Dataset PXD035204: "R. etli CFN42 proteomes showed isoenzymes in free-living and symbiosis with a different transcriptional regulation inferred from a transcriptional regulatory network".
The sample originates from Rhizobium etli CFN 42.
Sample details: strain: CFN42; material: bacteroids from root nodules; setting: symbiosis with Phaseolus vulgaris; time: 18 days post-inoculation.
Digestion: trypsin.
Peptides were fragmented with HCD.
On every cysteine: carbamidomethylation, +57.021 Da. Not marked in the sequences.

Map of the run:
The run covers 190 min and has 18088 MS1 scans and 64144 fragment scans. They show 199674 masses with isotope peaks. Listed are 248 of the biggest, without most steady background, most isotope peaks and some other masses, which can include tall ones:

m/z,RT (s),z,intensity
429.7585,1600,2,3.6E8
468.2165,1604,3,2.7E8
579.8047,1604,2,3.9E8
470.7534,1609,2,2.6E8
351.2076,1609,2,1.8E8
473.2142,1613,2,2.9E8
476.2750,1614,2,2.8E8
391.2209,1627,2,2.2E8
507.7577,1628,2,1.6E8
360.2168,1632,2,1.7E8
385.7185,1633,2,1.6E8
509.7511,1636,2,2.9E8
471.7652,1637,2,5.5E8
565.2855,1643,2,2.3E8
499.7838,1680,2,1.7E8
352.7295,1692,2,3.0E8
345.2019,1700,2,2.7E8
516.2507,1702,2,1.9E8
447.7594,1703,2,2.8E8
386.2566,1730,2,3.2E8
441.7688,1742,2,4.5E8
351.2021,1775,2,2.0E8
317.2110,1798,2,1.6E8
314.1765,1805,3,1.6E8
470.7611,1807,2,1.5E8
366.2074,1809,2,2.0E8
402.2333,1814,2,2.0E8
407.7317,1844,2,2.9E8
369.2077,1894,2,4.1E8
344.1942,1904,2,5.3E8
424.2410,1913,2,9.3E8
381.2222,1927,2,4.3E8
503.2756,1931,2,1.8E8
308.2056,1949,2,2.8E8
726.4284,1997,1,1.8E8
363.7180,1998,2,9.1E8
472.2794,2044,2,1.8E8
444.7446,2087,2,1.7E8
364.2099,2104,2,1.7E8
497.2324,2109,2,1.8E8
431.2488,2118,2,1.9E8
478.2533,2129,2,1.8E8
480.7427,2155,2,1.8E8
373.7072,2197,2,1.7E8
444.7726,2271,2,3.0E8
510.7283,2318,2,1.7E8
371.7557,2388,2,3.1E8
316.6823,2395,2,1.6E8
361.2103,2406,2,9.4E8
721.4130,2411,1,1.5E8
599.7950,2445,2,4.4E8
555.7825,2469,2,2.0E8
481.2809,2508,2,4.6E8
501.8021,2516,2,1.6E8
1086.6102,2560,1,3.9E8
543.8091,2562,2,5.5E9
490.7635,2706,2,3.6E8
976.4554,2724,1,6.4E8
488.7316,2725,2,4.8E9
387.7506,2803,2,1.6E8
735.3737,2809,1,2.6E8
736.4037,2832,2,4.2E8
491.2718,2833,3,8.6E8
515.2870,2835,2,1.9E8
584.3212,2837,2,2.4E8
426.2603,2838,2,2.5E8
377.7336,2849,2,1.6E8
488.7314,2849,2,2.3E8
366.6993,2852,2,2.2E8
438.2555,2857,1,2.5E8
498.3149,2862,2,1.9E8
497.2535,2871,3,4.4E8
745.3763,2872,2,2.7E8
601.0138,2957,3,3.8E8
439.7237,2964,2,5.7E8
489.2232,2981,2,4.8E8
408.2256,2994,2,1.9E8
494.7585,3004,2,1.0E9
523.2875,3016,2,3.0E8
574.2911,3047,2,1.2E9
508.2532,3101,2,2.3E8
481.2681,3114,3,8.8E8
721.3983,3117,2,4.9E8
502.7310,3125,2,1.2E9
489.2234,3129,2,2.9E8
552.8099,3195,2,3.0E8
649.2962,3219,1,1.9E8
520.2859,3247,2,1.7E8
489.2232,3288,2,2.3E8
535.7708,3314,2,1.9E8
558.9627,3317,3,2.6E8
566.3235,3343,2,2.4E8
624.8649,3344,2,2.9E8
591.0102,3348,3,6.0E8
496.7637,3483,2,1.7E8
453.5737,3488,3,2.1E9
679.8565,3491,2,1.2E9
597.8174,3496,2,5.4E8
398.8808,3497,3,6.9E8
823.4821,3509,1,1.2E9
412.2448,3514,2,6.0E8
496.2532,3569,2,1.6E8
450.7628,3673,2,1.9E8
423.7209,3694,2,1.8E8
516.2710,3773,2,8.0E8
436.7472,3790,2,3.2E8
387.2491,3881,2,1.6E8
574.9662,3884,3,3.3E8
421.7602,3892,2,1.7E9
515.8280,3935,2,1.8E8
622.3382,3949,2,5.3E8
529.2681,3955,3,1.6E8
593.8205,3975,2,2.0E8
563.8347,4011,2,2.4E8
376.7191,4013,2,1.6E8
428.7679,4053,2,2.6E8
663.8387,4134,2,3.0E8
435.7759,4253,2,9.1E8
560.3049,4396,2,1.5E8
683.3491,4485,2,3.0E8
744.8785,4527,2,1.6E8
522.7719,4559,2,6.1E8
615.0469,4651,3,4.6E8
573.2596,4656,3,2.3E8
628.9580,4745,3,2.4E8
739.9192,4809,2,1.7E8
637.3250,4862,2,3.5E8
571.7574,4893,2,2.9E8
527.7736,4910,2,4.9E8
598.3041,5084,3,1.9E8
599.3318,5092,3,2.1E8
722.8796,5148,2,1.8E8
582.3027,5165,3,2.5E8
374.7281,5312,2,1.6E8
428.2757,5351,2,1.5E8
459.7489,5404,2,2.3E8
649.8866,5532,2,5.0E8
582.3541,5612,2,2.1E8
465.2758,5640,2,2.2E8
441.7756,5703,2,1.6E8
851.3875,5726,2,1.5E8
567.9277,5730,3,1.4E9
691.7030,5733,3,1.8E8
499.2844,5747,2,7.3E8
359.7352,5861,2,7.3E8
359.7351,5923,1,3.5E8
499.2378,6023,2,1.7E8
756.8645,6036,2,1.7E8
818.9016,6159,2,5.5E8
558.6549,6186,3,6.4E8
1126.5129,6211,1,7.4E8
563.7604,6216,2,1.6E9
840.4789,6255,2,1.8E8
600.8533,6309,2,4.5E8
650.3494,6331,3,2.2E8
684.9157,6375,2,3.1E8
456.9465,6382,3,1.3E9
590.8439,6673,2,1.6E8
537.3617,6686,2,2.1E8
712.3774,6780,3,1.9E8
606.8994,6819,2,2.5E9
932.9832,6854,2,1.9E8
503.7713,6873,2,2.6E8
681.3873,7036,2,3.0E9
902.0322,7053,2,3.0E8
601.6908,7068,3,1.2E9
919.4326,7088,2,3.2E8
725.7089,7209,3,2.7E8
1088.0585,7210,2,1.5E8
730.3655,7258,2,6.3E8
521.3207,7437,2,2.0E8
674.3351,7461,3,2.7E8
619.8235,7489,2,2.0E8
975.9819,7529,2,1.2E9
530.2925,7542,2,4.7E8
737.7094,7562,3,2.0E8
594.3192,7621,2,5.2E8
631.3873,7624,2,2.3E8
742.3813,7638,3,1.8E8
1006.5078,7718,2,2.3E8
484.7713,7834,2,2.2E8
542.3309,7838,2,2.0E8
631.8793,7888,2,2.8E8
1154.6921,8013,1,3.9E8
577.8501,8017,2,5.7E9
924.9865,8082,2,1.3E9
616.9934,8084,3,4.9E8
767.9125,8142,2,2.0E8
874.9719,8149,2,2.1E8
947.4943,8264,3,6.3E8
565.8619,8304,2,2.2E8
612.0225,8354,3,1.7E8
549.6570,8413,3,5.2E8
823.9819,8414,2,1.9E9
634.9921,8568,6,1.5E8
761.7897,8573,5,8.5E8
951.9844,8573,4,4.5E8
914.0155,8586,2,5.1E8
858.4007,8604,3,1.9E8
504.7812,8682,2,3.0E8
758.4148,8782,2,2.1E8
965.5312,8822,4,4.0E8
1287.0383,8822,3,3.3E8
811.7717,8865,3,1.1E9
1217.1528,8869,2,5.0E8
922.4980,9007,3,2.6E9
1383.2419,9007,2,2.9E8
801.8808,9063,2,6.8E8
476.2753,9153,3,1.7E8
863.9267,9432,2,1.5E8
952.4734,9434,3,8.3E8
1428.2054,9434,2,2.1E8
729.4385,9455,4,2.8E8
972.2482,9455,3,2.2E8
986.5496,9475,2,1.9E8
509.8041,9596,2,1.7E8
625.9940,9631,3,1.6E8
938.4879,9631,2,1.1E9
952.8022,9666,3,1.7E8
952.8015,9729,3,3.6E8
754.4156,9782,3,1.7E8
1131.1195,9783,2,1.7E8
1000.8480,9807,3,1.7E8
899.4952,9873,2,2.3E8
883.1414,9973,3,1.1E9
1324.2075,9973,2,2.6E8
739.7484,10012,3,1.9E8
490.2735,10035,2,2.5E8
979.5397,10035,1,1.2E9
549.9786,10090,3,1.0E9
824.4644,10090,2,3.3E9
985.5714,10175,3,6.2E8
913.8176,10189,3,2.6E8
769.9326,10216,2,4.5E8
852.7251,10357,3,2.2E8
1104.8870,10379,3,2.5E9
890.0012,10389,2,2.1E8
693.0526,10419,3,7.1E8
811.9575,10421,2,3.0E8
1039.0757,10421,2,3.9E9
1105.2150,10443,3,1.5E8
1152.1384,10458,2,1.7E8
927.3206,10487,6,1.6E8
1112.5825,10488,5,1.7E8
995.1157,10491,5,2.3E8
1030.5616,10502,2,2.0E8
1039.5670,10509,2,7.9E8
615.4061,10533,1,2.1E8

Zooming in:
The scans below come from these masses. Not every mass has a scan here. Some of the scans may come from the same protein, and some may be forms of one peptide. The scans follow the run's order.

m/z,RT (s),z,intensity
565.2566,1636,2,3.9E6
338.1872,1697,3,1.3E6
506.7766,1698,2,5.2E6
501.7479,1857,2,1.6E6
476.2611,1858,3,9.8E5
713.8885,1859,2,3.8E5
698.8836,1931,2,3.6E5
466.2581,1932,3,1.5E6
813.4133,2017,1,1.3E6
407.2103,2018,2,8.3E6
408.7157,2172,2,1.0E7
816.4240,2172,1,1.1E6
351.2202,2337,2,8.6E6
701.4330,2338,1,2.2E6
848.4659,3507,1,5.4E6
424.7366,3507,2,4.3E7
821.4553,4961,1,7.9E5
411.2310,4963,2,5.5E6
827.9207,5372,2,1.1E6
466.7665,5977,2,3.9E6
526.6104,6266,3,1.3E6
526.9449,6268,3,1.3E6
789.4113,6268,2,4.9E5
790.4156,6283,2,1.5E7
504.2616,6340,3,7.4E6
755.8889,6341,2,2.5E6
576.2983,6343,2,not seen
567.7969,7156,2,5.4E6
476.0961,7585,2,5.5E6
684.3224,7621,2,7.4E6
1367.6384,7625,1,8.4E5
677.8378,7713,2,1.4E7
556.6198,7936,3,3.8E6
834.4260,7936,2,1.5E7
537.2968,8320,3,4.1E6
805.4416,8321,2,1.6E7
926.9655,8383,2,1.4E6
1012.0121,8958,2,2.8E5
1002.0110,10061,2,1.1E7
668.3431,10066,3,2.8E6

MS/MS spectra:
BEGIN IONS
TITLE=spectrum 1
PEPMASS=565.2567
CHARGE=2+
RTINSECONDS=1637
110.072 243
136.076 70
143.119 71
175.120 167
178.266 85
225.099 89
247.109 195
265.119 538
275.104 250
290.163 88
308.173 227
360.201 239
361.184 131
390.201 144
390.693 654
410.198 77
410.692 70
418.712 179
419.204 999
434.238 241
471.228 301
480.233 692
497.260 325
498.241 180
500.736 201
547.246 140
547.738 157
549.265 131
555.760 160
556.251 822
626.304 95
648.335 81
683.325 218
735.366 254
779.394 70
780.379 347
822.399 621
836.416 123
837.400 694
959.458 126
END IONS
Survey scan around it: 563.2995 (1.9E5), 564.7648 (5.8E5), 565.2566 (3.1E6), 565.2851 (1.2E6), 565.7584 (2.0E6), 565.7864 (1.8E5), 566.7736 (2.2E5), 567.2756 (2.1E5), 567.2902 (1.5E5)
Interpretation: EYGPGQ[+0.9840]HGQR [70%]; alternatively EYGPGQHGQ[+0.9840]R [25%]
The peaks do not settle the modification site.
From: Small ribosomal subunit protein uS4 (rpsD, Q2K7U4)
Labelled peaks (best match): {"110.07": "immonium H", "136.08": "immonium Y", "175.12": "y1", "265.12": "a2", "275.10": "b2-H2O", "360.20": "y3", "390.69": "y7(2+)", "410.69": "y8-NH3(2+)", "419.20": "y8(2+)", "480.23": "y4-NH3", "497.26": "y4", "500.74": "y9(2+)", "556.25": "prec-H2O(2+)", "626.30": "y5", "683.33": "y6", "780.38": "y7", "837.40": "y8"}

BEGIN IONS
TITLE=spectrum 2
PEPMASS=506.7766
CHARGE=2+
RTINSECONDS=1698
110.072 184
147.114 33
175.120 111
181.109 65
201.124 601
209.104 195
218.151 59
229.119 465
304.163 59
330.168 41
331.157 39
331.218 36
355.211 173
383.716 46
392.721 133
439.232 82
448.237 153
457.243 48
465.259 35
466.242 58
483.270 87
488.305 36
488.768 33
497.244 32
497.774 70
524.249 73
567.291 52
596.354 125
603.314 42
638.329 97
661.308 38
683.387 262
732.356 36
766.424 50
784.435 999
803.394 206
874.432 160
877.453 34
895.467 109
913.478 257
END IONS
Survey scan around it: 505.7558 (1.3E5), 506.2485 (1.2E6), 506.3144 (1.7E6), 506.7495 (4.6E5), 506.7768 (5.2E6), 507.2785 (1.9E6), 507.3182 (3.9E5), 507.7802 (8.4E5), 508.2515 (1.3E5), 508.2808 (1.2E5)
Interpretation: VETSLQHAK [99%]
From: Bacteroid protein S (RHE_PD00301, Q79BE8)
Labelled peaks: {"110.07": "immonium H", "147.11": "y1", "181.11": "internal HA-CO", "201.12": "a2", "209.10": "internal HA", "218.15": "y2", "229.12": "b2", "330.17": "b3", "355.21": "y3", "383.72": "y7-H2O(2+)", "392.72": "y7(2+)", "448.24": "y8-H2O(2+)", "457.24": "y8(2+)", "465.26": "y4-H2O", "466.24": "y4-NH3", "483.27": "y4", "497.77": "prec-H2O(2+)", "596.35": "y5", "683.39": "y6", "766.42": "y7-H2O", "784.44": "y7", "895.47": "y8-H2O", "913.48": "y8"}

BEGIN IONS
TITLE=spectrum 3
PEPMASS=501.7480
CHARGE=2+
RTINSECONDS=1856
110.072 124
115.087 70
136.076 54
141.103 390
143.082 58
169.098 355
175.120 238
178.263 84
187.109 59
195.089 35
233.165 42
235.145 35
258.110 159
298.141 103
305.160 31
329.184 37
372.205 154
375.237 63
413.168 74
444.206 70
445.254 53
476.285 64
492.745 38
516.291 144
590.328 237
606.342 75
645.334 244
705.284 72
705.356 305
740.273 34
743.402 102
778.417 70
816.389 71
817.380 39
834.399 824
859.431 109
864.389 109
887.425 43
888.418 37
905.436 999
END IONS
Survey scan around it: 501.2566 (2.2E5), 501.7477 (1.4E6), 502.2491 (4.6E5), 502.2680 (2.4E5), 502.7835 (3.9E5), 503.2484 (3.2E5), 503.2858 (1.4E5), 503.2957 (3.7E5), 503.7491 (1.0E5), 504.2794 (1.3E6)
Interpretation: PAEDNTSIR [99%]
From: Transcriptional repressor NrdR (nrdR, Q2KA24)
Labelled peaks: {"141.10": "a2", "169.10": "b2", "175.12": "y1", "298.14": "b3", "375.24": "y3", "413.17": "b4", "476.29": "y4", "492.75": "prec-H2O(2+)", "590.33": "y5", "705.36": "y6", "816.39": "y7-H2O", "817.38": "y7-NH3", "834.40": "y7", "887.43": "y8-H2O", "888.42": "y8-NH3", "905.44": "y8"}

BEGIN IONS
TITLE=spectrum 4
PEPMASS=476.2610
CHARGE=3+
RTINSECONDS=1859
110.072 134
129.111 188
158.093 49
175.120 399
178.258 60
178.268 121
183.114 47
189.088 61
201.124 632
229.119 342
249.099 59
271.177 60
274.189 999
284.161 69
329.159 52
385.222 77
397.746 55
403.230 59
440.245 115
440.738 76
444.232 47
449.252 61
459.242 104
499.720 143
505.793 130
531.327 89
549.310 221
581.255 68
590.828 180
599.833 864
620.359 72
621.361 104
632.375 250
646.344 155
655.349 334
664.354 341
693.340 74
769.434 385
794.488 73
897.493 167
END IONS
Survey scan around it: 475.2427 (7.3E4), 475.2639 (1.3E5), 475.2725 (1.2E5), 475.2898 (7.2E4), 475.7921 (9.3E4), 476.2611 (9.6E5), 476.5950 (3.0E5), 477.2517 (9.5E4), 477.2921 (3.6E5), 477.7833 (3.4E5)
Interpretation: VETSLQHTKEVR [99%]
From: a variant or close relative of Bacteroid protein S (RHE_PD00301, Q79BE8)
Labelled peaks: {"110.07": "immonium H", "158.09": "y1-NH3", "175.12": "y1", "189.09": "internal TS", "201.12": "a2", "229.12": "b2", "274.19": "y2", "385.22": "y6(2+)", "403.23": "y3", "440.25": "y7-H2O(2+)", "440.74": "y7-NH3(2+)", "449.25": "y7(2+)", "505.79": "y8(2+)", "531.33": "y4", "549.31": "y9(2+)", "590.83": "y10-H2O(2+)", "599.83": "y10(2+)", "632.38": "y5", "655.35": "y11-H2O(2+)", "664.35": "y11(2+)", "769.43": "y6", "897.49": "y7"}

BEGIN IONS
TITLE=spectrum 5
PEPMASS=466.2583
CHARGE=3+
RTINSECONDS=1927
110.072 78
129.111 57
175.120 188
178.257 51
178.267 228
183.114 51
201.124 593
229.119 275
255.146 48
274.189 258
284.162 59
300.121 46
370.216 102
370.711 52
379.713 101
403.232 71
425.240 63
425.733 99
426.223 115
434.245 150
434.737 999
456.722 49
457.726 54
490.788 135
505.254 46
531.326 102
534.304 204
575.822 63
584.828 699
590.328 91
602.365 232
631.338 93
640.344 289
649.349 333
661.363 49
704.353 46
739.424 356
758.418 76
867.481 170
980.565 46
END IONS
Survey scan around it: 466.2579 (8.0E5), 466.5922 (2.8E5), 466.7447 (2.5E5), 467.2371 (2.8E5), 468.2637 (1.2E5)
Compared with scan 2, this peptide measures about 384.21 Da heavier. Shared peaks include scan 2's b2. Shifted by that mass: scan 2's y1 to 531.33 (y4 here), y2 to 602.37 (y5 here), y3 to 739.42 (y6 here), y4 to 867.48 (y7 here), y5 to 980.57 (y8 here).
Interpretation: VETSLQHAKEVR [99%]
From: Bacteroid protein S (RHE_PD00301, Q79BE8)
Labelled peaks: {"110.07": "immonium H", "175.12": "y1", "201.12": "a2", "229.12": "b2", "274.19": "y2", "370.22": "y6(2+)", "403.23": "y3", "425.24": "y7-H2O(2+)", "425.73": "y7-NH3(2+)", "434.25": "y7(2+)", "490.79": "y8(2+)", "531.33": "y4", "534.30": "y9(2+)", "575.82": "y10-H2O(2+)", "584.83": "y10(2+)", "602.37": "y5", "640.34": "y11-H2O(2+)", "649.35": "y11(2+)", "739.42": "y6", "867.48": "y7", "980.57": "y8"}

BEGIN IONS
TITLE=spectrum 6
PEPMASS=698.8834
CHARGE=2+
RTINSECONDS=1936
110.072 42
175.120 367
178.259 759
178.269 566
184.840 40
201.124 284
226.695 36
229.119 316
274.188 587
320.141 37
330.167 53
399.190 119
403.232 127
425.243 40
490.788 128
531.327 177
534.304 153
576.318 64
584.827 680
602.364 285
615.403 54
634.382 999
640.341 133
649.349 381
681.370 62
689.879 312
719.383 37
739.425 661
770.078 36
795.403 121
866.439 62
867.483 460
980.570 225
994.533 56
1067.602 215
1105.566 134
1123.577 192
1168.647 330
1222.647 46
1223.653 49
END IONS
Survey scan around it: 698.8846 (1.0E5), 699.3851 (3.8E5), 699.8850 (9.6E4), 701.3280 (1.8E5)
Same neutral mass as scan 5, at another charge and at about the same time. The peaks in common include that scan's y5, y6, y7, y8, y8(2+), y9(2+), y10(2+) and y11(2+).
Interpretation: VETSLQHAKEVR [99%]
From: Bacteroid protein S (RHE_PD00301, Q79BE8)
Labelled peaks: {"110.07": "immonium H", "175.12": "y1", "201.12": "a2", "229.12": "b2", "274.19": "y2", "330.17": "b3", "399.19": "b4-H2O", "403.23": "y3", "425.24": "y7-H2O(2+)", "490.79": "y8(2+)", "531.33": "y4", "534.30": "y9(2+)", "576.32": "y10-NH3(2+)", "584.83": "y10(2+)", "602.36": "y5", "649.35": "y11(2+)", "689.88": "prec-H2O(2+)", "739.43": "y6", "795.40": "b7", "866.44": "b8", "867.48": "y7", "980.57": "y8", "994.53": "b9", "1067.60": "y9", "1105.57": "b10-H2O", "1123.58": "b10", "1168.65": "y10", "1222.65": "b11", "1223.65": "b11 isotope"}

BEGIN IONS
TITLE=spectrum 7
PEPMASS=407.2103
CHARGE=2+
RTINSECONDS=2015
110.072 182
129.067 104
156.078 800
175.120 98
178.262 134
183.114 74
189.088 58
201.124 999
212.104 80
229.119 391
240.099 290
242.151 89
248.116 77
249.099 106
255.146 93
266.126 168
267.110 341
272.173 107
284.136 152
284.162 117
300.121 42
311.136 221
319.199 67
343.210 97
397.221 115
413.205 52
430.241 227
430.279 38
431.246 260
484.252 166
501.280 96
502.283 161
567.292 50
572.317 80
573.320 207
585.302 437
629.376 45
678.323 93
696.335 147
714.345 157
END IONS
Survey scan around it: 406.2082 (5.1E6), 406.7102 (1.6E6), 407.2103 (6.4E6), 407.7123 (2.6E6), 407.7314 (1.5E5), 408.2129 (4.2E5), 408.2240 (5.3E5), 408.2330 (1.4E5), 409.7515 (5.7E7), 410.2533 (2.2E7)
Relative to scan 2, this peptide measures about 199.13 Da lighter. The peaks in common include scan 2's b2. Shifted by that mass: that scan's y3 to 156.08 (y1 here), y4 to 284.14 (y2 here), y5 to 397.22 (y3 here), y6 to 484.25 (y4 here), y7 to 585.30 (y5 here).
Interpretation: VETSLQH [99%]
From: Bacteroid protein S (RHE_PD00301, Q79BE8)
Labelled peaks: {"110.07": "immonium H", "156.08": "y1", "189.09": "internal TS", "201.12": "a2", "229.12": "b2", "242.15": "internal LQ", "266.13": "y2-H2O", "267.11": "y2-NH3", "284.14": "y2", "397.22": "y3", "484.25": "y4", "567.29": "y5-H2O", "585.30": "y5", "696.34": "y6-H2O", "714.35": "y6"}

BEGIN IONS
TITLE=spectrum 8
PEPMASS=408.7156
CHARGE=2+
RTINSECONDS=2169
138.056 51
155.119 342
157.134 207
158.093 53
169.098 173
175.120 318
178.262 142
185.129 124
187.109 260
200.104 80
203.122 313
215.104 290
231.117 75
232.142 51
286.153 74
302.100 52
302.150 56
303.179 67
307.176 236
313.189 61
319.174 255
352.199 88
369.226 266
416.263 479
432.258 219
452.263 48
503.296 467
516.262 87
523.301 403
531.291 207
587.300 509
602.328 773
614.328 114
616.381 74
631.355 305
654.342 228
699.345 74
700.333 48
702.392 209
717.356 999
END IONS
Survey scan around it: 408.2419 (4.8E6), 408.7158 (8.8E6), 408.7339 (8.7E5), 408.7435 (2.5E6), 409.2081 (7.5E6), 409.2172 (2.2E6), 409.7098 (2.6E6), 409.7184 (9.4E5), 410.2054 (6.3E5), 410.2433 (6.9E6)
Interpretation: VDADLQR [99%]
From: Peptide deformylase (def, Q2KD52)
Labelled peaks: {"158.09": "y1-NH3", "175.12": "y1", "187.11": "a2", "215.10": "b2", "286.15": "y2-NH3", "302.10": "internal DAD", "303.18": "y2", "416.26": "y3", "531.29": "y4", "602.33": "y5", "699.35": "y6-H2O", "700.33": "y6-NH3", "717.36": "y6"}

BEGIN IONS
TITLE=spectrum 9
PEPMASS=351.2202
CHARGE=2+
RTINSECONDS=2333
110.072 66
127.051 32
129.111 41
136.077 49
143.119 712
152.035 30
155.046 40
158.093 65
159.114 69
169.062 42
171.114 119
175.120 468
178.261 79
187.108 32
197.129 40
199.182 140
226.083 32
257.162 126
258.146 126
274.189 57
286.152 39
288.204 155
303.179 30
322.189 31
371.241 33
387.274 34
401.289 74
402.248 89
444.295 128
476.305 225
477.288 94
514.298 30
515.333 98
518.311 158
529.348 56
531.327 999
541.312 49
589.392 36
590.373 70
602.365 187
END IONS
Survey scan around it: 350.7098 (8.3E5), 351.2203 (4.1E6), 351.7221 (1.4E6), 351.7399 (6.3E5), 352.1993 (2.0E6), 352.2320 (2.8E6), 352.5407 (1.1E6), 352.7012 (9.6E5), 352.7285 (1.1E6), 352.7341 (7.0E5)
Interpretation: AVSGIVR [95%]
From: Transcriptional repressor NrdR (nrdR, Q2KA24)
Labelled peaks: {"143.12": "a2", "158.09": "y1-NH3", "159.11": "internal VS-CO", "171.11": "b2", "175.12": "y1", "187.11": "internal VS", "257.16": "y2-NH3", "258.15": "b3", "274.19": "y2", "387.27": "y3", "444.30": "y4", "514.30": "y5-NH3", "531.33": "y5"}

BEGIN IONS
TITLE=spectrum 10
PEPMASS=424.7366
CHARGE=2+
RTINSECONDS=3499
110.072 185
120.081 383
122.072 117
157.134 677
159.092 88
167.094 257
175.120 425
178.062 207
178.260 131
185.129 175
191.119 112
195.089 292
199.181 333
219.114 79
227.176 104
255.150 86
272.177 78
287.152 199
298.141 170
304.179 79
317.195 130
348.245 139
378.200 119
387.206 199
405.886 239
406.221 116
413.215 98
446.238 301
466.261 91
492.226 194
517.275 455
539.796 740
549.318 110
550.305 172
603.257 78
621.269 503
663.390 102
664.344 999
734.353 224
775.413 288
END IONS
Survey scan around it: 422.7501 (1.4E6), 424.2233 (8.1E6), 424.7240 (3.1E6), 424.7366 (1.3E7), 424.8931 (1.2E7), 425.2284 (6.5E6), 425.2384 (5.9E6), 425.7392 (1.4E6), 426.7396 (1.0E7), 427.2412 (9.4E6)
Interpretation: AIFAEAAR [99%]
From: Small ribosomal subunit protein uS4 (rpsD, Q2K7U4)
Labelled peaks: {"120.08": "immonium F", "157.13": "a2", "175.12": "y1", "185.13": "b2", "317.20": "y3", "446.24": "y4", "517.28": "y5", "664.34": "y6"}

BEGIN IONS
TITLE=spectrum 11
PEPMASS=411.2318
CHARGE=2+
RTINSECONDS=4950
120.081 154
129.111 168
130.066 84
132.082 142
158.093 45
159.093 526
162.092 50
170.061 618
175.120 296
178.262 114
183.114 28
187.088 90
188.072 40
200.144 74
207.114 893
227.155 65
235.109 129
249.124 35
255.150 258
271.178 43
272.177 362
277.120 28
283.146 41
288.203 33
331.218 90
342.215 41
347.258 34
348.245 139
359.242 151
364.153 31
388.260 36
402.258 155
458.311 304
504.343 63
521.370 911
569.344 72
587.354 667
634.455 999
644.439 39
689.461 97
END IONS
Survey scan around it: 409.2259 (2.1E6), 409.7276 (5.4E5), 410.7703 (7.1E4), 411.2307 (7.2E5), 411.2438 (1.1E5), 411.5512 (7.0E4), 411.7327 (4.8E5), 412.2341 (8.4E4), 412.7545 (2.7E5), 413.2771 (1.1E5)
Interpretation: SFEVALR [99%]
From: Transcriptional repressor NrdR (nrdR, Q2KA24)
Labelled peaks: {"120.08": "immonium F", "158.09": "y1-NH3", "175.12": "y1", "207.11": "a2", "235.11": "b2", "271.18": "y2-NH3", "288.20": "y2", "342.22": "y3-NH3", "359.24": "y3", "364.15": "b3", "458.31": "y4", "569.34": "y5-H2O", "587.35": "y5"}

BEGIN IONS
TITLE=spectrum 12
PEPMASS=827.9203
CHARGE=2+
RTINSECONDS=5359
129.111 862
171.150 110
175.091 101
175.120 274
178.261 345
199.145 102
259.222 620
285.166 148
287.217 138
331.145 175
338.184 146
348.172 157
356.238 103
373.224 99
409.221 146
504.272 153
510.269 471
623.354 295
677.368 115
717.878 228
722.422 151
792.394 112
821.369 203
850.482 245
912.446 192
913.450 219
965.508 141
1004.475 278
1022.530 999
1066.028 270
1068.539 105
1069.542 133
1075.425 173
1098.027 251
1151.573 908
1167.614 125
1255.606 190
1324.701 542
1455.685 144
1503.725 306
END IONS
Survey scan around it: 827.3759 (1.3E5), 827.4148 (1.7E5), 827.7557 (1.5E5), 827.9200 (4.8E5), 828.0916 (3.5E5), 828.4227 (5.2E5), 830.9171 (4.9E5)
Interpretation: VVAEGEGVYITDTSGR as its M+2 isotope [45%]
From: Probable adenosylmethionine--8-amino-7-oxononanoate aminotransferaseprotein (RHE_PF00202, Q2JZ93), if the peptide is right
Labelled peaks: {"171.15": "a2", "175.12": "y1", "199.15": "b2", "912.45": "y8", "913.45": "y8 isotope", "1068.54": "y10", "1069.54": "y10 isotope"}

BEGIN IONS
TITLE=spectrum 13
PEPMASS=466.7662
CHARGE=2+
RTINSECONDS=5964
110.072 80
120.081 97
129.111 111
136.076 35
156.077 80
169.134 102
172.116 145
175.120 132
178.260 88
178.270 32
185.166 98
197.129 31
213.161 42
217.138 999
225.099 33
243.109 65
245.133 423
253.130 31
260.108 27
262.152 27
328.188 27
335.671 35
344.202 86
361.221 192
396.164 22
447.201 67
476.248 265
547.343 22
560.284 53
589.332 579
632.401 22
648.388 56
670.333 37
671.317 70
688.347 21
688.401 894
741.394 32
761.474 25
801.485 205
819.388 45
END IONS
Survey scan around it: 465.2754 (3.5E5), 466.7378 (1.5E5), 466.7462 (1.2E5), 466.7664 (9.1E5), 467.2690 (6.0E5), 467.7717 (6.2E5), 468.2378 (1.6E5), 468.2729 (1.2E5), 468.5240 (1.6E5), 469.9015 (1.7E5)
Interpretation: MLVIDVSR [99%]
From: Peptide deformylase (def, Q2KD52)
Labelled peaks: {"175.12": "y1", "185.17": "internal LV-CO", "213.16": "internal LV", "217.14": "a2", "245.13": "b2", "262.15": "y2", "328.19": "internal VID", "344.20": "b3", "361.22": "y3", "476.25": "y4", "589.33": "y5", "688.40": "y6", "801.49": "y7"}

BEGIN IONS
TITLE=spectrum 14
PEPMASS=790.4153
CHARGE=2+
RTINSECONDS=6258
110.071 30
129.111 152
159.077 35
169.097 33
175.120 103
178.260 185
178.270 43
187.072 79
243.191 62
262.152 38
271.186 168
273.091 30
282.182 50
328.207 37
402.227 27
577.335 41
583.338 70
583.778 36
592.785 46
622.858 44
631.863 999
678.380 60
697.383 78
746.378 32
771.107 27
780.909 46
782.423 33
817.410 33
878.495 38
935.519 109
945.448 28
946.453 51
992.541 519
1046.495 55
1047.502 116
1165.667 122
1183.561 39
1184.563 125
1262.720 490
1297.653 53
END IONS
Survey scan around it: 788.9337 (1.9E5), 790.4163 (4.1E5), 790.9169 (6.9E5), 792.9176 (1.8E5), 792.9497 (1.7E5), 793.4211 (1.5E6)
Interpretation: APILHTEAPYYFR as its M+2 isotope [75%]
From: Probable adenosylmethionine--8-amino-7-oxononanoate aminotransferaseprotein (RHE_PF00202, Q2JZ93), if the peptide is right
Labelled peaks: {"110.07": "immonium H", "169.10": "b2", "175.12": "y1", "282.18": "b3", "945.45": "y7", "946.45": "y7 isotope", "1046.50": "y8", "1047.50": "y8 isotope", "1183.56": "y9", "1184.56": "y9 isotope"}

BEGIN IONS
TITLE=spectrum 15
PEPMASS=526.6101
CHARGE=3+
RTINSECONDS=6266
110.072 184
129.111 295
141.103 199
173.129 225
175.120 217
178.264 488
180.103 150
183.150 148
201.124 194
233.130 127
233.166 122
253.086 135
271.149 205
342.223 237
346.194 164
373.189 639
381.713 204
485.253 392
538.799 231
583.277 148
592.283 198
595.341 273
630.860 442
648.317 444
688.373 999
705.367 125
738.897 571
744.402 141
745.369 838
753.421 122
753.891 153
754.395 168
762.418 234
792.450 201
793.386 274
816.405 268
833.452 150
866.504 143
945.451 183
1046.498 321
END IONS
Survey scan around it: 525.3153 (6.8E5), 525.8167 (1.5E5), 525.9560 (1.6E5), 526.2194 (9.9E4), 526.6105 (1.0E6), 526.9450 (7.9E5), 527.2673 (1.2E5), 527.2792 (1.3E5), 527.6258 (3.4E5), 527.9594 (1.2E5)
Interpretation: APILHTEAPYYFR [99%]
From: Probable adenosylmethionine--8-amino-7-oxononanoate aminotransferaseprotein (RHE_PF00202, Q2JZ93)
Labelled peaks: {"110.07": "immonium H", "141.10": "a2", "175.12": "y1", "373.19": "y5(2+)", "381.71": "b7(2+)", "485.25": "y3", "583.28": "y9-H2O(2+)", "592.28": "y9(2+)", "648.32": "y4", "705.37": "y11(2+)", "744.40": "b7-H2O", "745.37": "y5", "753.89": "y12(2+)", "754.40": "y12(2+) isotope", "762.42": "b7", "816.41": "y6", "833.45": "b8", "945.45": "y7", "1046.50": "y8"}

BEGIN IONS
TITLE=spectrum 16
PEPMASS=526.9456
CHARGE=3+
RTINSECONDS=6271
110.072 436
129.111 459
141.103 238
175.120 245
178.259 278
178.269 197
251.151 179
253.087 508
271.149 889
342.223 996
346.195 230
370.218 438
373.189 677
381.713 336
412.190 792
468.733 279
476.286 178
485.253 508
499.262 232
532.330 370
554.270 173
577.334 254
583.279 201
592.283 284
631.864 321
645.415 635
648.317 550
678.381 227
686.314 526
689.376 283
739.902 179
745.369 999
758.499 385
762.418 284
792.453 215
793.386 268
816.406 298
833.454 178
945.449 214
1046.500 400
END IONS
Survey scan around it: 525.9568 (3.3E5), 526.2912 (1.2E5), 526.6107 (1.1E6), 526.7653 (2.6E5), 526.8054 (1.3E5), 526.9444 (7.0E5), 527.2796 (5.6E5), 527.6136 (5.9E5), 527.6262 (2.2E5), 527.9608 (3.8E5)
Interpretation: APILHTEAPYYFR as its M+1 isotope [99%]
From: Probable adenosylmethionine--8-amino-7-oxononanoate aminotransferaseprotein (RHE_PF00202, Q2JZ93)
Labelled peaks: {"110.07": "immonium H", "141.10": "a2", "175.12": "y1", "251.15": "internal LH", "373.19": "y5(2+)", "381.71": "b7(2+)", "485.25": "y3", "532.33": "b5", "583.28": "y9-H2O(2+)", "592.28": "y9(2+)", "648.32": "y4", "745.37": "y5", "762.42": "b7", "816.41": "y6", "833.45": "b8", "945.45": "y7", "1046.50": "y8"}

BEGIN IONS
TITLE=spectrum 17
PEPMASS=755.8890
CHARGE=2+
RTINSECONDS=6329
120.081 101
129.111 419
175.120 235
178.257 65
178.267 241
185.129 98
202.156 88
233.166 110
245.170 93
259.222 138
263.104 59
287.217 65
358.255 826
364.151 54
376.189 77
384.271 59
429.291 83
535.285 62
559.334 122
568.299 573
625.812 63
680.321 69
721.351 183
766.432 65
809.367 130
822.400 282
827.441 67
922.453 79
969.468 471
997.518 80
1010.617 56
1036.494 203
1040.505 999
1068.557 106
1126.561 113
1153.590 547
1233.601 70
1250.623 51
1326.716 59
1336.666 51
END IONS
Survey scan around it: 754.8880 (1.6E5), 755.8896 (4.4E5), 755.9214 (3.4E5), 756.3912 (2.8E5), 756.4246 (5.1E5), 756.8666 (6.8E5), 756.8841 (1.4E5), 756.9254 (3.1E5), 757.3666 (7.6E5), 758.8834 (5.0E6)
Interpretation: LFDAGYGLDEVRR [90%]
From: Hypothetical conserved protein (RHE_PB00156, Q2K280)
Labelled peaks: {"120.08": "immonium F", "175.12": "y1", "233.17": "a2", "376.19": "b3", "559.33": "y4", "568.30": "y10(2+)", "625.81": "y11(2+)", "827.44": "y7-NH3", "1233.60": "y11-NH3", "1250.62": "y11", "1336.67": "b12"}
Probable second peptide in the scan: FDTINLESTETSR, 2+, precursor 756.87. Ions: b2 263.10, b3 364.15, y6 680.32, y7 809.37, y8 922.45, y9 1036.49

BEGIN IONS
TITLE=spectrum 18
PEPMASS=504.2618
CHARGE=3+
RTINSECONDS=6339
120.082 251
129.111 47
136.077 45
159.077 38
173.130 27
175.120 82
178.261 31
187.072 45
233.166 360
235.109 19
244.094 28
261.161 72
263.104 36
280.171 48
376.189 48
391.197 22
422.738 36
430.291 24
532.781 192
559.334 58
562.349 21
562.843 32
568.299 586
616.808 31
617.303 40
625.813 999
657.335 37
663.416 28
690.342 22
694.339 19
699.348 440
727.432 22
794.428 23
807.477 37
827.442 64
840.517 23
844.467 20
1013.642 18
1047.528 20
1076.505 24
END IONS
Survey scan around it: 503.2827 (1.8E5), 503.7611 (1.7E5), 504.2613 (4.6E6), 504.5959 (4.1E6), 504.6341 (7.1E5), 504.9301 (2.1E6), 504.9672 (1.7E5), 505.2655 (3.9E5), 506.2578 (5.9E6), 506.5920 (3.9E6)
Same neutral mass as scan 17, at another charge and at about the same time. The peaks in common include that scan's b3, y1, y4, y10(2+) and y11(2+).
Interpretation: LFDAGYGLDEVRR [99%]
From: Hypothetical conserved protein (RHE_PB00156, Q2K280)
Labelled peaks: {"120.08": "immonium F", "136.08": "immonium Y", "159.08": "internal DA-CO", "175.12": "y1", "187.07": "internal DA", "233.17": "a2", "235.11": "internal FD-CO", "244.09": "internal DAG", "261.16": "b2", "263.10": "internal FD", "280.17": "y4(2+)", "376.19": "b3", "391.20": "internal GYGL", "422.74": "y7(2+)", "430.29": "y3", "532.78": "y9(2+)", "559.33": "y4", "568.30": "y10(2+)", "616.81": "y11-H2O(2+)", "617.30": "y11-NH3(2+)", "625.81": "y11(2+)", "657.34": "y5-NH3", "690.34": "y12-H2O(2+)", "699.35": "y12(2+)", "827.44": "y7-NH3", "844.47": "y7", "1047.53": "y9-NH3"}

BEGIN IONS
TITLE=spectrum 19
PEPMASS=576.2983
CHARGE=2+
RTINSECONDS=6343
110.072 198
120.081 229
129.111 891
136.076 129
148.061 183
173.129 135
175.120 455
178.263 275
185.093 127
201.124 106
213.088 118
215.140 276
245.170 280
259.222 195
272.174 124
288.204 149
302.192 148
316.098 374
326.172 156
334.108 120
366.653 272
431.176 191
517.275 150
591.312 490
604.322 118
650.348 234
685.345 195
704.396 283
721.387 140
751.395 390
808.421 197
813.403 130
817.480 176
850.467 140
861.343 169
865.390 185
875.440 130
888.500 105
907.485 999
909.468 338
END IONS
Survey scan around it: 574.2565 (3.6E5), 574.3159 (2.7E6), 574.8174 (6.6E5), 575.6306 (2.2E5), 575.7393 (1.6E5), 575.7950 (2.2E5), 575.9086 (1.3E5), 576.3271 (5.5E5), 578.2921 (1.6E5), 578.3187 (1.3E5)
Interpretation: EGM[+15.9949]LIDITSR as its M+1 isotope [60%]
From: Hypothetical conserved protein (RHE_PB00156, Q2K280), if the peptide is right
Labelled peaks: {"175.12": "y1", "316.10": "b3-H2O", "334.11": "b3", "591.31": "y5", "704.40": "y6", "817.48": "y7"}

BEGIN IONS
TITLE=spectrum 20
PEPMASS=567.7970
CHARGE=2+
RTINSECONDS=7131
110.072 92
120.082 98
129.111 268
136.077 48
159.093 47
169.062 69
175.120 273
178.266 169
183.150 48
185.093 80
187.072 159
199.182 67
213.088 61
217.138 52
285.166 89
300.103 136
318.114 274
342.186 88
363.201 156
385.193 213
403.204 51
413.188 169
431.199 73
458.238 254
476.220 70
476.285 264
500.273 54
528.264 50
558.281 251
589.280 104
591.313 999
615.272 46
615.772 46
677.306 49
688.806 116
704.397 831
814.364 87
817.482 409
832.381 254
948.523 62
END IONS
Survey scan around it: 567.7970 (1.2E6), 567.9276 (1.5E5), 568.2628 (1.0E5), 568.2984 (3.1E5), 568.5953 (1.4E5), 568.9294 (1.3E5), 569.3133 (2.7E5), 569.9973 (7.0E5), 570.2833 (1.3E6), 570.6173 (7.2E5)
Interpretation: EGMLIDITSR [99%]
From: Hypothetical conserved protein (RHE_PB00156, Q2K280)
Labelled peaks: {"169.06": "b2-H2O", "175.12": "y1", "187.07": "b2", "300.10": "b3-H2O", "318.11": "b3", "363.20": "y3", "403.20": "a4", "413.19": "b4-H2O", "431.20": "b4", "476.29": "y4", "591.31": "y5", "704.40": "y6", "817.48": "y7", "948.52": "y8"}

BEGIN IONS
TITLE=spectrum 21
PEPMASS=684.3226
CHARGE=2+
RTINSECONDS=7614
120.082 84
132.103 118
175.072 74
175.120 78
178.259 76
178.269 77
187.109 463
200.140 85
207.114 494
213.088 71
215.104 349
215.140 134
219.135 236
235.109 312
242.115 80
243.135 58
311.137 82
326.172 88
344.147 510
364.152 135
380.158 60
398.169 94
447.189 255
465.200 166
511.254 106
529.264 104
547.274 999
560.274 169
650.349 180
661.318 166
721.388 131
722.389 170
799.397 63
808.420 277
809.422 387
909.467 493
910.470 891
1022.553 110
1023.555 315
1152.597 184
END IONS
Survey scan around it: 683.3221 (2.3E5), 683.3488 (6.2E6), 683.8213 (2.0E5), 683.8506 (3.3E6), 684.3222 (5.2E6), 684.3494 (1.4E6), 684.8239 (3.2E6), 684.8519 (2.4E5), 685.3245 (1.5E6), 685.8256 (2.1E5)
Interpretation: SFETIENPGSSSL [99%]
From: Bacteroid protein S (RHE_PD00301, Q79BE8)
Labelled peaks: {"120.08": "immonium F", "132.10": "y1", "207.11": "a2", "219.14": "y2", "235.11": "b2", "242.12": "internal PGS", "364.15": "b3", "398.17": "internal ENPG", "447.19": "b4-H2O", "465.20": "b4", "529.26": "y6-H2O", "547.27": "y6", "560.27": "b5-H2O", "661.32": "y7"}

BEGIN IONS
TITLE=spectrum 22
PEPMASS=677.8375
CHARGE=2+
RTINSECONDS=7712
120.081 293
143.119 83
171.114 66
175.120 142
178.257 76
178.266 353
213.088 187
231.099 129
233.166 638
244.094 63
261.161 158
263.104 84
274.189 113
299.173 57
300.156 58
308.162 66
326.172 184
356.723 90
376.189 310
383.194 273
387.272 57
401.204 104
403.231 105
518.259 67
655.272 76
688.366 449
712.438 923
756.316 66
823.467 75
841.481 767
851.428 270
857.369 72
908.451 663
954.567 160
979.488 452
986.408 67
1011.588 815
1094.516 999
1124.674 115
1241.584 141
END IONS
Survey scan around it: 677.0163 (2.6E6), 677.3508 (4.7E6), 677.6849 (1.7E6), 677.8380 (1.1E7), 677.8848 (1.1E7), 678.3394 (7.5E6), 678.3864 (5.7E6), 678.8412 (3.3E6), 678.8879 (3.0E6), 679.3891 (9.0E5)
Against scan 17, this peptide measures about 156.10 Da lighter. Shared peaks include that scan's b3 and y1. Shifted by that mass: scan 17's y4 to 403.23 (y3 here), y11 to 1094.52 (y10 here).
Interpretation: LFDAGYGLDEVR [99%]
From: Hypothetical conserved protein (RHE_PB00156, Q2K280)
Labelled peaks: {"120.08": "immonium F", "143.12": "internal GL-CO", "171.11": "internal GL", "175.12": "y1", "233.17": "a2", "244.09": "internal DAG", "261.16": "b2", "263.10": "internal FD", "274.19": "y2", "376.19": "b3", "403.23": "y3", "518.26": "y4", "688.37": "y6", "851.43": "y7", "908.45": "y8", "979.49": "y9", "1094.52": "y10", "1241.58": "y11"}
Probable second peptide in the scan: ETIGIEPEVVIR, 2+, precursor 677.88. Ions: b2 231.10, y3 387.27, b4 401.20, y6 712.44, y7 841.48, y8 954.57, y9 1011.59, y10 1124.67

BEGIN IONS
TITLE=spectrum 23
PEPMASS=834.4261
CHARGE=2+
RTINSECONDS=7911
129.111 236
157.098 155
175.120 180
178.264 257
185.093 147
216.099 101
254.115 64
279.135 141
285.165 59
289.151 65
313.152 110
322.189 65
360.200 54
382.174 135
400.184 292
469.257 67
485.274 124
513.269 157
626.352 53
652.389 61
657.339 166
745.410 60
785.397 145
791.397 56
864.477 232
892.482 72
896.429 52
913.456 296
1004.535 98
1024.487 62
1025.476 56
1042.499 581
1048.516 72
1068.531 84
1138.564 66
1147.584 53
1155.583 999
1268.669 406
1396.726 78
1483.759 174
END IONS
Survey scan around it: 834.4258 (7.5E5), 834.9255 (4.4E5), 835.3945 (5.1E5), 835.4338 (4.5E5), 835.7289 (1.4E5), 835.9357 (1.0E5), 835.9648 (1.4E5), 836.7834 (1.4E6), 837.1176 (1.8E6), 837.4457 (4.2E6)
Interpretation: SPSQILEQQSTFFR [99%]
From: Bacteroid protein S (RHE_PD00301, Q79BE8)
Labelled peaks: {"157.10": "a2", "175.12": "y1", "185.09": "b2", "216.10": "internal SQ", "254.12": "b3-H2O", "313.15": "internal PSQ", "322.19": "y2", "382.17": "b4-H2O", "400.18": "b4", "469.26": "y3", "485.27": "a5", "513.27": "b5", "626.35": "b6", "657.34": "y5", "785.40": "y6", "896.43": "y7-NH3", "913.46": "y7", "1024.49": "y8-H2O", "1025.48": "y8-NH3", "1042.50": "y8", "1138.56": "y9-NH3", "1155.58": "y9", "1268.67": "y10", "1396.73": "y11", "1483.76": "y12"}

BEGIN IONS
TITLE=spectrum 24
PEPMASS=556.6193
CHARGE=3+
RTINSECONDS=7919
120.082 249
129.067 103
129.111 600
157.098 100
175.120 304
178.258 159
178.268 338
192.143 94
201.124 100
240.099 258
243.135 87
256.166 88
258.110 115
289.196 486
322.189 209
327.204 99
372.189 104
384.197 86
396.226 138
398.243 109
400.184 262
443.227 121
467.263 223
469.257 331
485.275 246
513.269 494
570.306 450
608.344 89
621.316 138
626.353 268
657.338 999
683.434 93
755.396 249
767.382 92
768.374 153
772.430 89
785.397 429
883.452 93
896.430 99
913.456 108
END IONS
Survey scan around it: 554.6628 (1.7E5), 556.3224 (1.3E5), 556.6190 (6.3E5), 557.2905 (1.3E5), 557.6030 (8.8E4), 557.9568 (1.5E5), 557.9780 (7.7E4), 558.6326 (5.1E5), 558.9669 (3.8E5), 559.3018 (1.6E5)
The same neutral mass as scan 23, in a different charge state and at about the same time. Recurring here: scan 23's b5, b6, y1, y2, y3, y5, y6 and y7.
Interpretation: SPSQILEQQSTFFR [99%]
From: Bacteroid protein S (RHE_PD00301, Q79BE8)
Labelled peaks: {"120.08": "immonium F", "157.10": "a2", "175.12": "y1", "240.10": "internal EQ-H2O", "243.14": "internal LE", "258.11": "internal EQ", "322.19": "y2", "372.19": "a4", "384.20": "y6-H2O(2+)", "400.18": "b4", "469.26": "y3", "485.28": "a5", "513.27": "b5", "570.31": "y4", "608.34": "b6-H2O", "626.35": "b6", "657.34": "y5", "755.40": "b7", "767.38": "y6-H2O", "768.37": "y6-NH3", "785.40": "y6", "883.45": "b8", "896.43": "y7-NH3", "913.46": "y7"}

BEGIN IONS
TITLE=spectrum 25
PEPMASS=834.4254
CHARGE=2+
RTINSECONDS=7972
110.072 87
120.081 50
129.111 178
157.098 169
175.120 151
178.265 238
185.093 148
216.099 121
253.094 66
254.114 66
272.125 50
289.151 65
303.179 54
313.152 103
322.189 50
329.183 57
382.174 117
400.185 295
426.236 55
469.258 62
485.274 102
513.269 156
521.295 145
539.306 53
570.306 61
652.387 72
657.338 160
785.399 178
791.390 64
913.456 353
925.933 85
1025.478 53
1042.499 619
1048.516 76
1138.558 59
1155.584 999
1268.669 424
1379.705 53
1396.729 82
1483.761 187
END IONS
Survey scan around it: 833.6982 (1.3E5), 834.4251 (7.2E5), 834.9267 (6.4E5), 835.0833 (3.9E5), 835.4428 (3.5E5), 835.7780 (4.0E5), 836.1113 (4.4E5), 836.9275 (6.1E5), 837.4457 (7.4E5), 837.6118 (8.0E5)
The same neutral mass as scan 24, at another charge. The peaks in common include that scan's b5, y1, y2, y3, y4, y5, y6 and y7.
Interpretation: SPSQILEQQSTFFR [99%]
From: Bacteroid protein S (RHE_PD00301, Q79BE8)
Labelled peaks: {"120.08": "immonium F", "157.10": "a2", "175.12": "y1", "185.09": "b2", "216.10": "internal SQ", "254.11": "b3-H2O", "272.13": "b3", "313.15": "internal PSQ", "322.19": "y2", "329.18": "internal SQI", "382.17": "b4-H2O", "400.19": "b4", "426.24": "internal PSQI", "469.26": "y3", "485.27": "a5", "513.27": "b5", "570.31": "y4", "657.34": "y5", "785.40": "y6", "913.46": "y7", "1025.48": "y8-NH3", "1042.50": "y8", "1138.56": "y9-NH3", "1155.58": "y9", "1268.67": "y10", "1379.71": "y11-NH3", "1396.73": "y11", "1483.76": "y12"}

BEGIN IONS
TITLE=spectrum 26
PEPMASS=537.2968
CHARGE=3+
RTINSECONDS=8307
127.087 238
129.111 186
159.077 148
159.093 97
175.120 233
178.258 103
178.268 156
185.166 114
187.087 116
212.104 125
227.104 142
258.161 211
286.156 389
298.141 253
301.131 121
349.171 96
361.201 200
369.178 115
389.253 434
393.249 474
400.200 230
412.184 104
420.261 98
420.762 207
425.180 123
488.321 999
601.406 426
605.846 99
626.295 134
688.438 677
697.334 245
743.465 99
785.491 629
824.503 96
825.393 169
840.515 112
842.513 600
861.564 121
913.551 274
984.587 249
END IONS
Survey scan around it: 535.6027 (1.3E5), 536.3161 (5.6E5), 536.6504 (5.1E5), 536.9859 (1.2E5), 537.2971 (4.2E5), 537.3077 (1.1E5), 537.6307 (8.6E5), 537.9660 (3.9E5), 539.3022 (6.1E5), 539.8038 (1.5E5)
Interpretation: VWNPEAAGPSIVTLR [99%]
From: Hypothetical conserved protein (RHE_PB00156, Q2K280)
Labelled peaks: {"159.09": "immonium W", "175.12": "y1", "212.10": "internal NP", "227.10": "internal PE", "258.16": "a2", "286.16": "b2", "298.14": "internal PEA", "301.13": "internal WN", "369.18": "internal PEAA", "389.25": "y3", "393.25": "y7(2+)", "400.20": "b3", "412.18": "internal NPEA", "488.32": "y4", "601.41": "y5", "605.85": "y12(2+)", "626.30": "b5", "688.44": "y6", "697.33": "b6", "785.49": "y7", "824.50": "y8-H2O", "825.39": "b8", "842.51": "y8", "913.55": "y9", "984.59": "y10"}

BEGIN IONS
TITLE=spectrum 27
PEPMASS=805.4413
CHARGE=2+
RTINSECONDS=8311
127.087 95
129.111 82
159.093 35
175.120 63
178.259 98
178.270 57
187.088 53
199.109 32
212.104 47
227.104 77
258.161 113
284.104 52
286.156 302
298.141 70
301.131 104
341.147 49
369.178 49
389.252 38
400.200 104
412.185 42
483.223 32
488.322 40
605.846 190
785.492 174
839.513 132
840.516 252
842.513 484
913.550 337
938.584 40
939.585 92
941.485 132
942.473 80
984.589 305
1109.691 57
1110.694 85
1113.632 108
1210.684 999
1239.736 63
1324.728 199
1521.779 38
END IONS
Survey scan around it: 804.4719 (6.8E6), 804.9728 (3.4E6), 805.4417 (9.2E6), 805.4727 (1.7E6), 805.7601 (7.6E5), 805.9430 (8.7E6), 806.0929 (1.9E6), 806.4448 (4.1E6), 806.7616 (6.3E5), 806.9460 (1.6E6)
Same neutral mass as scan 26, in a different charge state and at about the same time. Shared peaks include scan 26's y1, y3, y4, y7, y8, y9, y10 and y12(2+).
Interpretation: VWNPEAAGPSIVTLR [99%]
From: Hypothetical conserved protein (RHE_PB00156, Q2K280)
Labelled peaks: {"159.09": "immonium W", "175.12": "y1", "199.11": "internal PE-CO", "212.10": "internal NP", "227.10": "internal PE", "258.16": "a2", "286.16": "b2", "298.14": "internal PEA", "301.13": "internal WN", "341.15": "internal NPE", "369.18": "internal PEAA", "389.25": "y3", "400.20": "b3", "412.19": "internal NPEA", "488.32": "y4", "605.85": "y12(2+)", "785.49": "y7", "842.51": "y8", "913.55": "y9", "984.59": "y10", "1113.63": "y11", "1210.68": "y12", "1324.73": "y13"}

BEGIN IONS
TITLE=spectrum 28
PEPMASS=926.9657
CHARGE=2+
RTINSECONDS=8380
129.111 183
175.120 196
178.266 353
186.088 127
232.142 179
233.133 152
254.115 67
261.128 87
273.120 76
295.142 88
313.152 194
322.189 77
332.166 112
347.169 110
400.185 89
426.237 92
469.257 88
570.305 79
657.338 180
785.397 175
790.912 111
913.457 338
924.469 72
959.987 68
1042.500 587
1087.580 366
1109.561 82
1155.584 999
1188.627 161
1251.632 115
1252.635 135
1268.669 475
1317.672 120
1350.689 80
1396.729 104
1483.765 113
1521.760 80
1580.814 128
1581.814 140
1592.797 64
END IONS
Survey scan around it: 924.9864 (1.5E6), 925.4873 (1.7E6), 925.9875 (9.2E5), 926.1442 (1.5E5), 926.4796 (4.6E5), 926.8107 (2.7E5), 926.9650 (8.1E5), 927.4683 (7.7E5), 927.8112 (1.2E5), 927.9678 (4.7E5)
Against scan 23, the neutral mass is about 185.08 Da heavier. Recurring here: scan 23's y5, y6, y7, y8, y9, y10, y11 and y12.
Interpretation: ANSPSQILEQQSTFFR [99%]
From: Bacteroid protein S (RHE_PD00301, Q79BE8)
Labelled peaks: {"175.12": "y1", "186.09": "b2", "273.12": "b3", "295.14": "internal PSQ-H2O", "313.15": "internal PSQ", "322.19": "y2", "400.19": "internal SPSQ", "426.24": "internal PSQI", "469.26": "y3", "570.31": "y4", "657.34": "y5", "785.40": "y6", "790.91": "y13(2+)", "913.46": "y7", "1042.50": "y8", "1155.58": "y9", "1251.63": "y10-NH3", "1252.64": "y10-NH3 isotope", "1268.67": "y10", "1396.73": "y11", "1483.77": "y12", "1580.81": "y13", "1581.81": "y13 isotope"}

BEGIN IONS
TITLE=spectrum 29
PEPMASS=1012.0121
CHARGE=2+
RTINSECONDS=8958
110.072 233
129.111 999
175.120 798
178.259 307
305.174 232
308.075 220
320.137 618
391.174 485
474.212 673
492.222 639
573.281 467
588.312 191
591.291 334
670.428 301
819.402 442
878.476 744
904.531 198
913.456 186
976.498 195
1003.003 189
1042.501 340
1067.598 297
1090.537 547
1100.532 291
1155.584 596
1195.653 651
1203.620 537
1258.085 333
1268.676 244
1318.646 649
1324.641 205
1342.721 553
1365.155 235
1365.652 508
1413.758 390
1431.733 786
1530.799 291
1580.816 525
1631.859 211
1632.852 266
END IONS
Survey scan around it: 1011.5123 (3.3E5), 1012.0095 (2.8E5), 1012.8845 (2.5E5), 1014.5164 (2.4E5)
Relative to scan 28, this peptide measures about 170.09 Da heavier. Shared peaks include that scan's y1, y7, y8, y9, y10 and y13.
Interpretation: LGANSPSQILEQQSTFFR [90%]
From: Bacteroid protein S (RHE_PD00301, Q79BE8)
Labelled peaks: {"175.12": "y1", "913.46": "y7", "1042.50": "y8", "1155.58": "y9", "1268.68": "y10", "1580.82": "y13"}

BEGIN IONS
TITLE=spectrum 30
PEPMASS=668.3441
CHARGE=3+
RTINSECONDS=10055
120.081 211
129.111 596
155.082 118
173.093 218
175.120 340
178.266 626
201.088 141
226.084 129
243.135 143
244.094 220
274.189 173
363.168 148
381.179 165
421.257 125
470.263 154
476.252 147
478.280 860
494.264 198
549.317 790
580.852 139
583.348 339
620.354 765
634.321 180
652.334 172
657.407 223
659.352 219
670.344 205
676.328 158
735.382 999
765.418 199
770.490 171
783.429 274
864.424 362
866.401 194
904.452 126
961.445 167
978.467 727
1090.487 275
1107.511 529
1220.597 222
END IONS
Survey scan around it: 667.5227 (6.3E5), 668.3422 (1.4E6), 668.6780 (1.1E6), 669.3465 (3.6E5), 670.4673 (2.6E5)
Interpretation: EAPTLSALLENEDAAGFVR [99%]
From: Hypothetical conserved protein (RHE_PB00156, Q2K280)
Labelled peaks: {"120.08": "immonium F", "173.09": "a2", "175.12": "y1", "201.09": "b2", "226.08": "internal EN-H2O", "243.14": "internal LE", "244.09": "internal EN", "274.19": "y2", "381.18": "b4-H2O", "421.26": "y3", "470.26": "internal LLEN", "478.28": "y4", "494.26": "b5-H2O", "549.32": "y5", "583.35": "internal PTLSAL", "620.35": "y6", "652.33": "b7-H2O", "670.34": "b7", "735.38": "y7", "765.42": "b8-H2O", "783.43": "b8", "864.42": "y8", "961.45": "y9-NH3", "978.47": "y9", "1090.49": "y10-NH3", "1107.51": "y10", "1220.60": "y11"}

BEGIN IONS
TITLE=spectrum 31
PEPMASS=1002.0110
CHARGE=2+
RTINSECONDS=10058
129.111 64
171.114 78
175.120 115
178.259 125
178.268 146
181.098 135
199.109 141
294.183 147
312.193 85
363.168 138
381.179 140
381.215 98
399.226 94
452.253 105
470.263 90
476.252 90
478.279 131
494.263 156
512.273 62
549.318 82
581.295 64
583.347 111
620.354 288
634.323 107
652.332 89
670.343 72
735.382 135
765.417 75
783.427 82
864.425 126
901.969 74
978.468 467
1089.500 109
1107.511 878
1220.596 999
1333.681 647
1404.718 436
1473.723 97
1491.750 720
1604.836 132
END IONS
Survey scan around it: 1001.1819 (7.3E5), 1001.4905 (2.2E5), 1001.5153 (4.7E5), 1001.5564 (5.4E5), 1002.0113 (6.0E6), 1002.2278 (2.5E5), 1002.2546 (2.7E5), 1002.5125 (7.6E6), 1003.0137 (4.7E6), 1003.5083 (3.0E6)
The same neutral mass as scan 30, at another charge and at about the same time. Shared peaks include scan 30's y4, y5, y6, y7, y8, y9, y10 and y11.
Interpretation: EAPTLSALLENEDAAGFVR [99%]
From: Hypothetical conserved protein (RHE_PB00156, Q2K280)
Labelled peaks: {"171.11": "internal PT-CO", "175.12": "y1", "181.10": "internal PT-H2O", "199.11": "internal PT", "294.18": "internal PTL-H2O", "312.19": "internal PTL", "381.18": "b4-H2O", "399.23": "internal PTLS", "470.26": "internal LLEN", "478.28": "y4", "494.26": "b5-H2O", "512.27": "b5", "549.32": "y5", "581.30": "b6-H2O", "583.35": "internal PTLSAL", "620.35": "y6", "652.33": "b7-H2O", "670.34": "b7", "735.38": "y7", "765.42": "b8-H2O", "783.43": "b8", "864.43": "y8", "901.97": "y17(2+)", "978.47": "y9", "1089.50": "y10-H2O", "1107.51": "y10", "1220.60": "y11", "1333.68": "y12", "1404.72": "y13", "1491.75": "y14", "1604.84": "y15"}

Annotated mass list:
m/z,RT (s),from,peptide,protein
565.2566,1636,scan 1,EYGPGQ[+0.9840]HGQR (site uncertain),rpsD
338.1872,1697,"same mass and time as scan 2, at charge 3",VETSLQHAK,Bacteroid protein S (Q79BE8)
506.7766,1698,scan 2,VETSLQHAK,Bacteroid protein S (Q79BE8)
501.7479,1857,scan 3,PAEDNTSIR,nrdR
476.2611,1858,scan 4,VETSLQHTKEVR,a variant or close relative of Bacteroid protein S (Q79BE8)
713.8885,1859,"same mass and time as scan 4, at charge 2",VETSLQHTKEVR,a variant or close relative of Bacteroid protein S (Q79BE8)
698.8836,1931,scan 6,VETSLQHAKEVR,Bacteroid protein S (Q79BE8)
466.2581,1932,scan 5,VETSLQHAKEVR,Bacteroid protein S (Q79BE8)
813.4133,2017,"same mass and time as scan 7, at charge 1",VETSLQH,Bacteroid protein S (Q79BE8)
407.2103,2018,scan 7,VETSLQH,Bacteroid protein S (Q79BE8)
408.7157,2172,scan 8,VDADLQR,def
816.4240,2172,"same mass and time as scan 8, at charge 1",VDADLQR,def
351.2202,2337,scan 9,AVSGIVR,nrdR
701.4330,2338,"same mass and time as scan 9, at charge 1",AVSGIVR,nrdR
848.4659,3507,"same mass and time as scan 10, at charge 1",AIFAEAAR,rpsD
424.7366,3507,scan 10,AIFAEAAR,rpsD
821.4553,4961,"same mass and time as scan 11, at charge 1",SFEVALR,nrdR
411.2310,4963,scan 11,SFEVALR,nrdR
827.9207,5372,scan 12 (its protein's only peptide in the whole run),VVAEGEGVYITDTSGR as its M+2 isotope (only a guess),"Probable adenosylmethionine--8-amino-7-oxononanoate aminotransferaseprotein (Q2JZ93), if the peptide is right (rests on one peptide)"
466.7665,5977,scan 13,MLVIDVSR,def
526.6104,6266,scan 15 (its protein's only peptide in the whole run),APILHTEAPYYFR,Probable adenosylmethionine--8-amino-7-oxononanoate aminotransferaseprotein (Q2JZ93) (rests on one peptide)
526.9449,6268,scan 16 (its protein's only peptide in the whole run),APILHTEAPYYFR as its M+1 isotope,Probable adenosylmethionine--8-amino-7-oxononanoate aminotransferaseprotein (Q2JZ93) (rests on one peptide)
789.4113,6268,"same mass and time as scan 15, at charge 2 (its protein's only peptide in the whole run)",APILHTEAPYYFR,Probable adenosylmethionine--8-amino-7-oxononanoate aminotransferaseprotein (Q2JZ93) (rests on one peptide)
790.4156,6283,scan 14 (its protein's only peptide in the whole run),APILHTEAPYYFR as its M+2 isotope (uncertain),"Probable adenosylmethionine--8-amino-7-oxononanoate aminotransferaseprotein (Q2JZ93), if the peptide is right (rests on one peptide)"
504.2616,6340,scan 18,LFDAGYGLDEVRR,Hypothetical conserved protein (Q2K280)
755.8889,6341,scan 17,LFDAGYGLDEVRR,Hypothetical conserved protein (Q2K280)
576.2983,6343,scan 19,EGM[+15.9949]LIDITSR as its M+1 isotope (uncertain),"Hypothetical conserved protein (Q2K280), if the peptide is right"
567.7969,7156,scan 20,EGMLIDITSR,Hypothetical conserved protein (Q2K280)
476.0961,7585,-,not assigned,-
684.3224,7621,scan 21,SFETIENPGSSSL,Bacteroid protein S (Q79BE8)
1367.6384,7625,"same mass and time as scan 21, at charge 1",SFETIENPGSSSL,Bacteroid protein S (Q79BE8)
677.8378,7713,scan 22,LFDAGYGLDEVR,Hypothetical conserved protein (Q2K280)
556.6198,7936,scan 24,SPSQILEQQSTFFR,Bacteroid protein S (Q79BE8)
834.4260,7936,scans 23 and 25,SPSQILEQQSTFFR,Bacteroid protein S (Q79BE8)
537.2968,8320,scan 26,VWNPEAAGPSIVTLR,Hypothetical conserved protein (Q2K280)
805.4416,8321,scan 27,VWNPEAAGPSIVTLR,Hypothetical conserved protein (Q2K280)
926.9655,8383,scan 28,ANSPSQILEQQSTFFR,Bacteroid protein S (Q79BE8)
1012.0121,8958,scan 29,LGANSPSQILEQQSTFFR,Bacteroid protein S (Q79BE8)
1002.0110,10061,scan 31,EAPTLSALLENEDAAGFVR,Hypothetical conserved protein (Q2K280)
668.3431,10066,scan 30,EAPTLSALLENEDAAGFVR,Hypothetical conserved protein (Q2K280)

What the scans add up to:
- Scans 1 and 10: 2 peptides of Small ribosomal subunit protein uS4 (rpsD, Q2K7U4). These scans cover residues 31-40 and 72-79 of its 205 residues.
- Scans 2, 4, 5, 6, 7, 21, 23, 24, 25, 28 and 29: 8 peptides of Bacteroid protein S (RHE_PD00301, Q79BE8) or of its close relatives.
- Scans 3, 9 and 11: 3 peptides of Transcriptional repressor NrdR (nrdR, Q2KA24). These scans cover residues 18-26, 69-75 and 87-93 of its 158 residues.
- Scans 8 and 13: 2 peptides of Peptide deformylase (def, Q2KD52). These scans cover residues 24-30 and 58-65 of its 171 residues.
- Scans 17, 18, 20, 22, 26, 27, 30 and 31: 5 peptides of Hypothetical conserved protein (RHE_PB00156, Q2K280). These scans cover residues 19-62 and 259-271 of its 386 residues. Scan 19 may belong here too.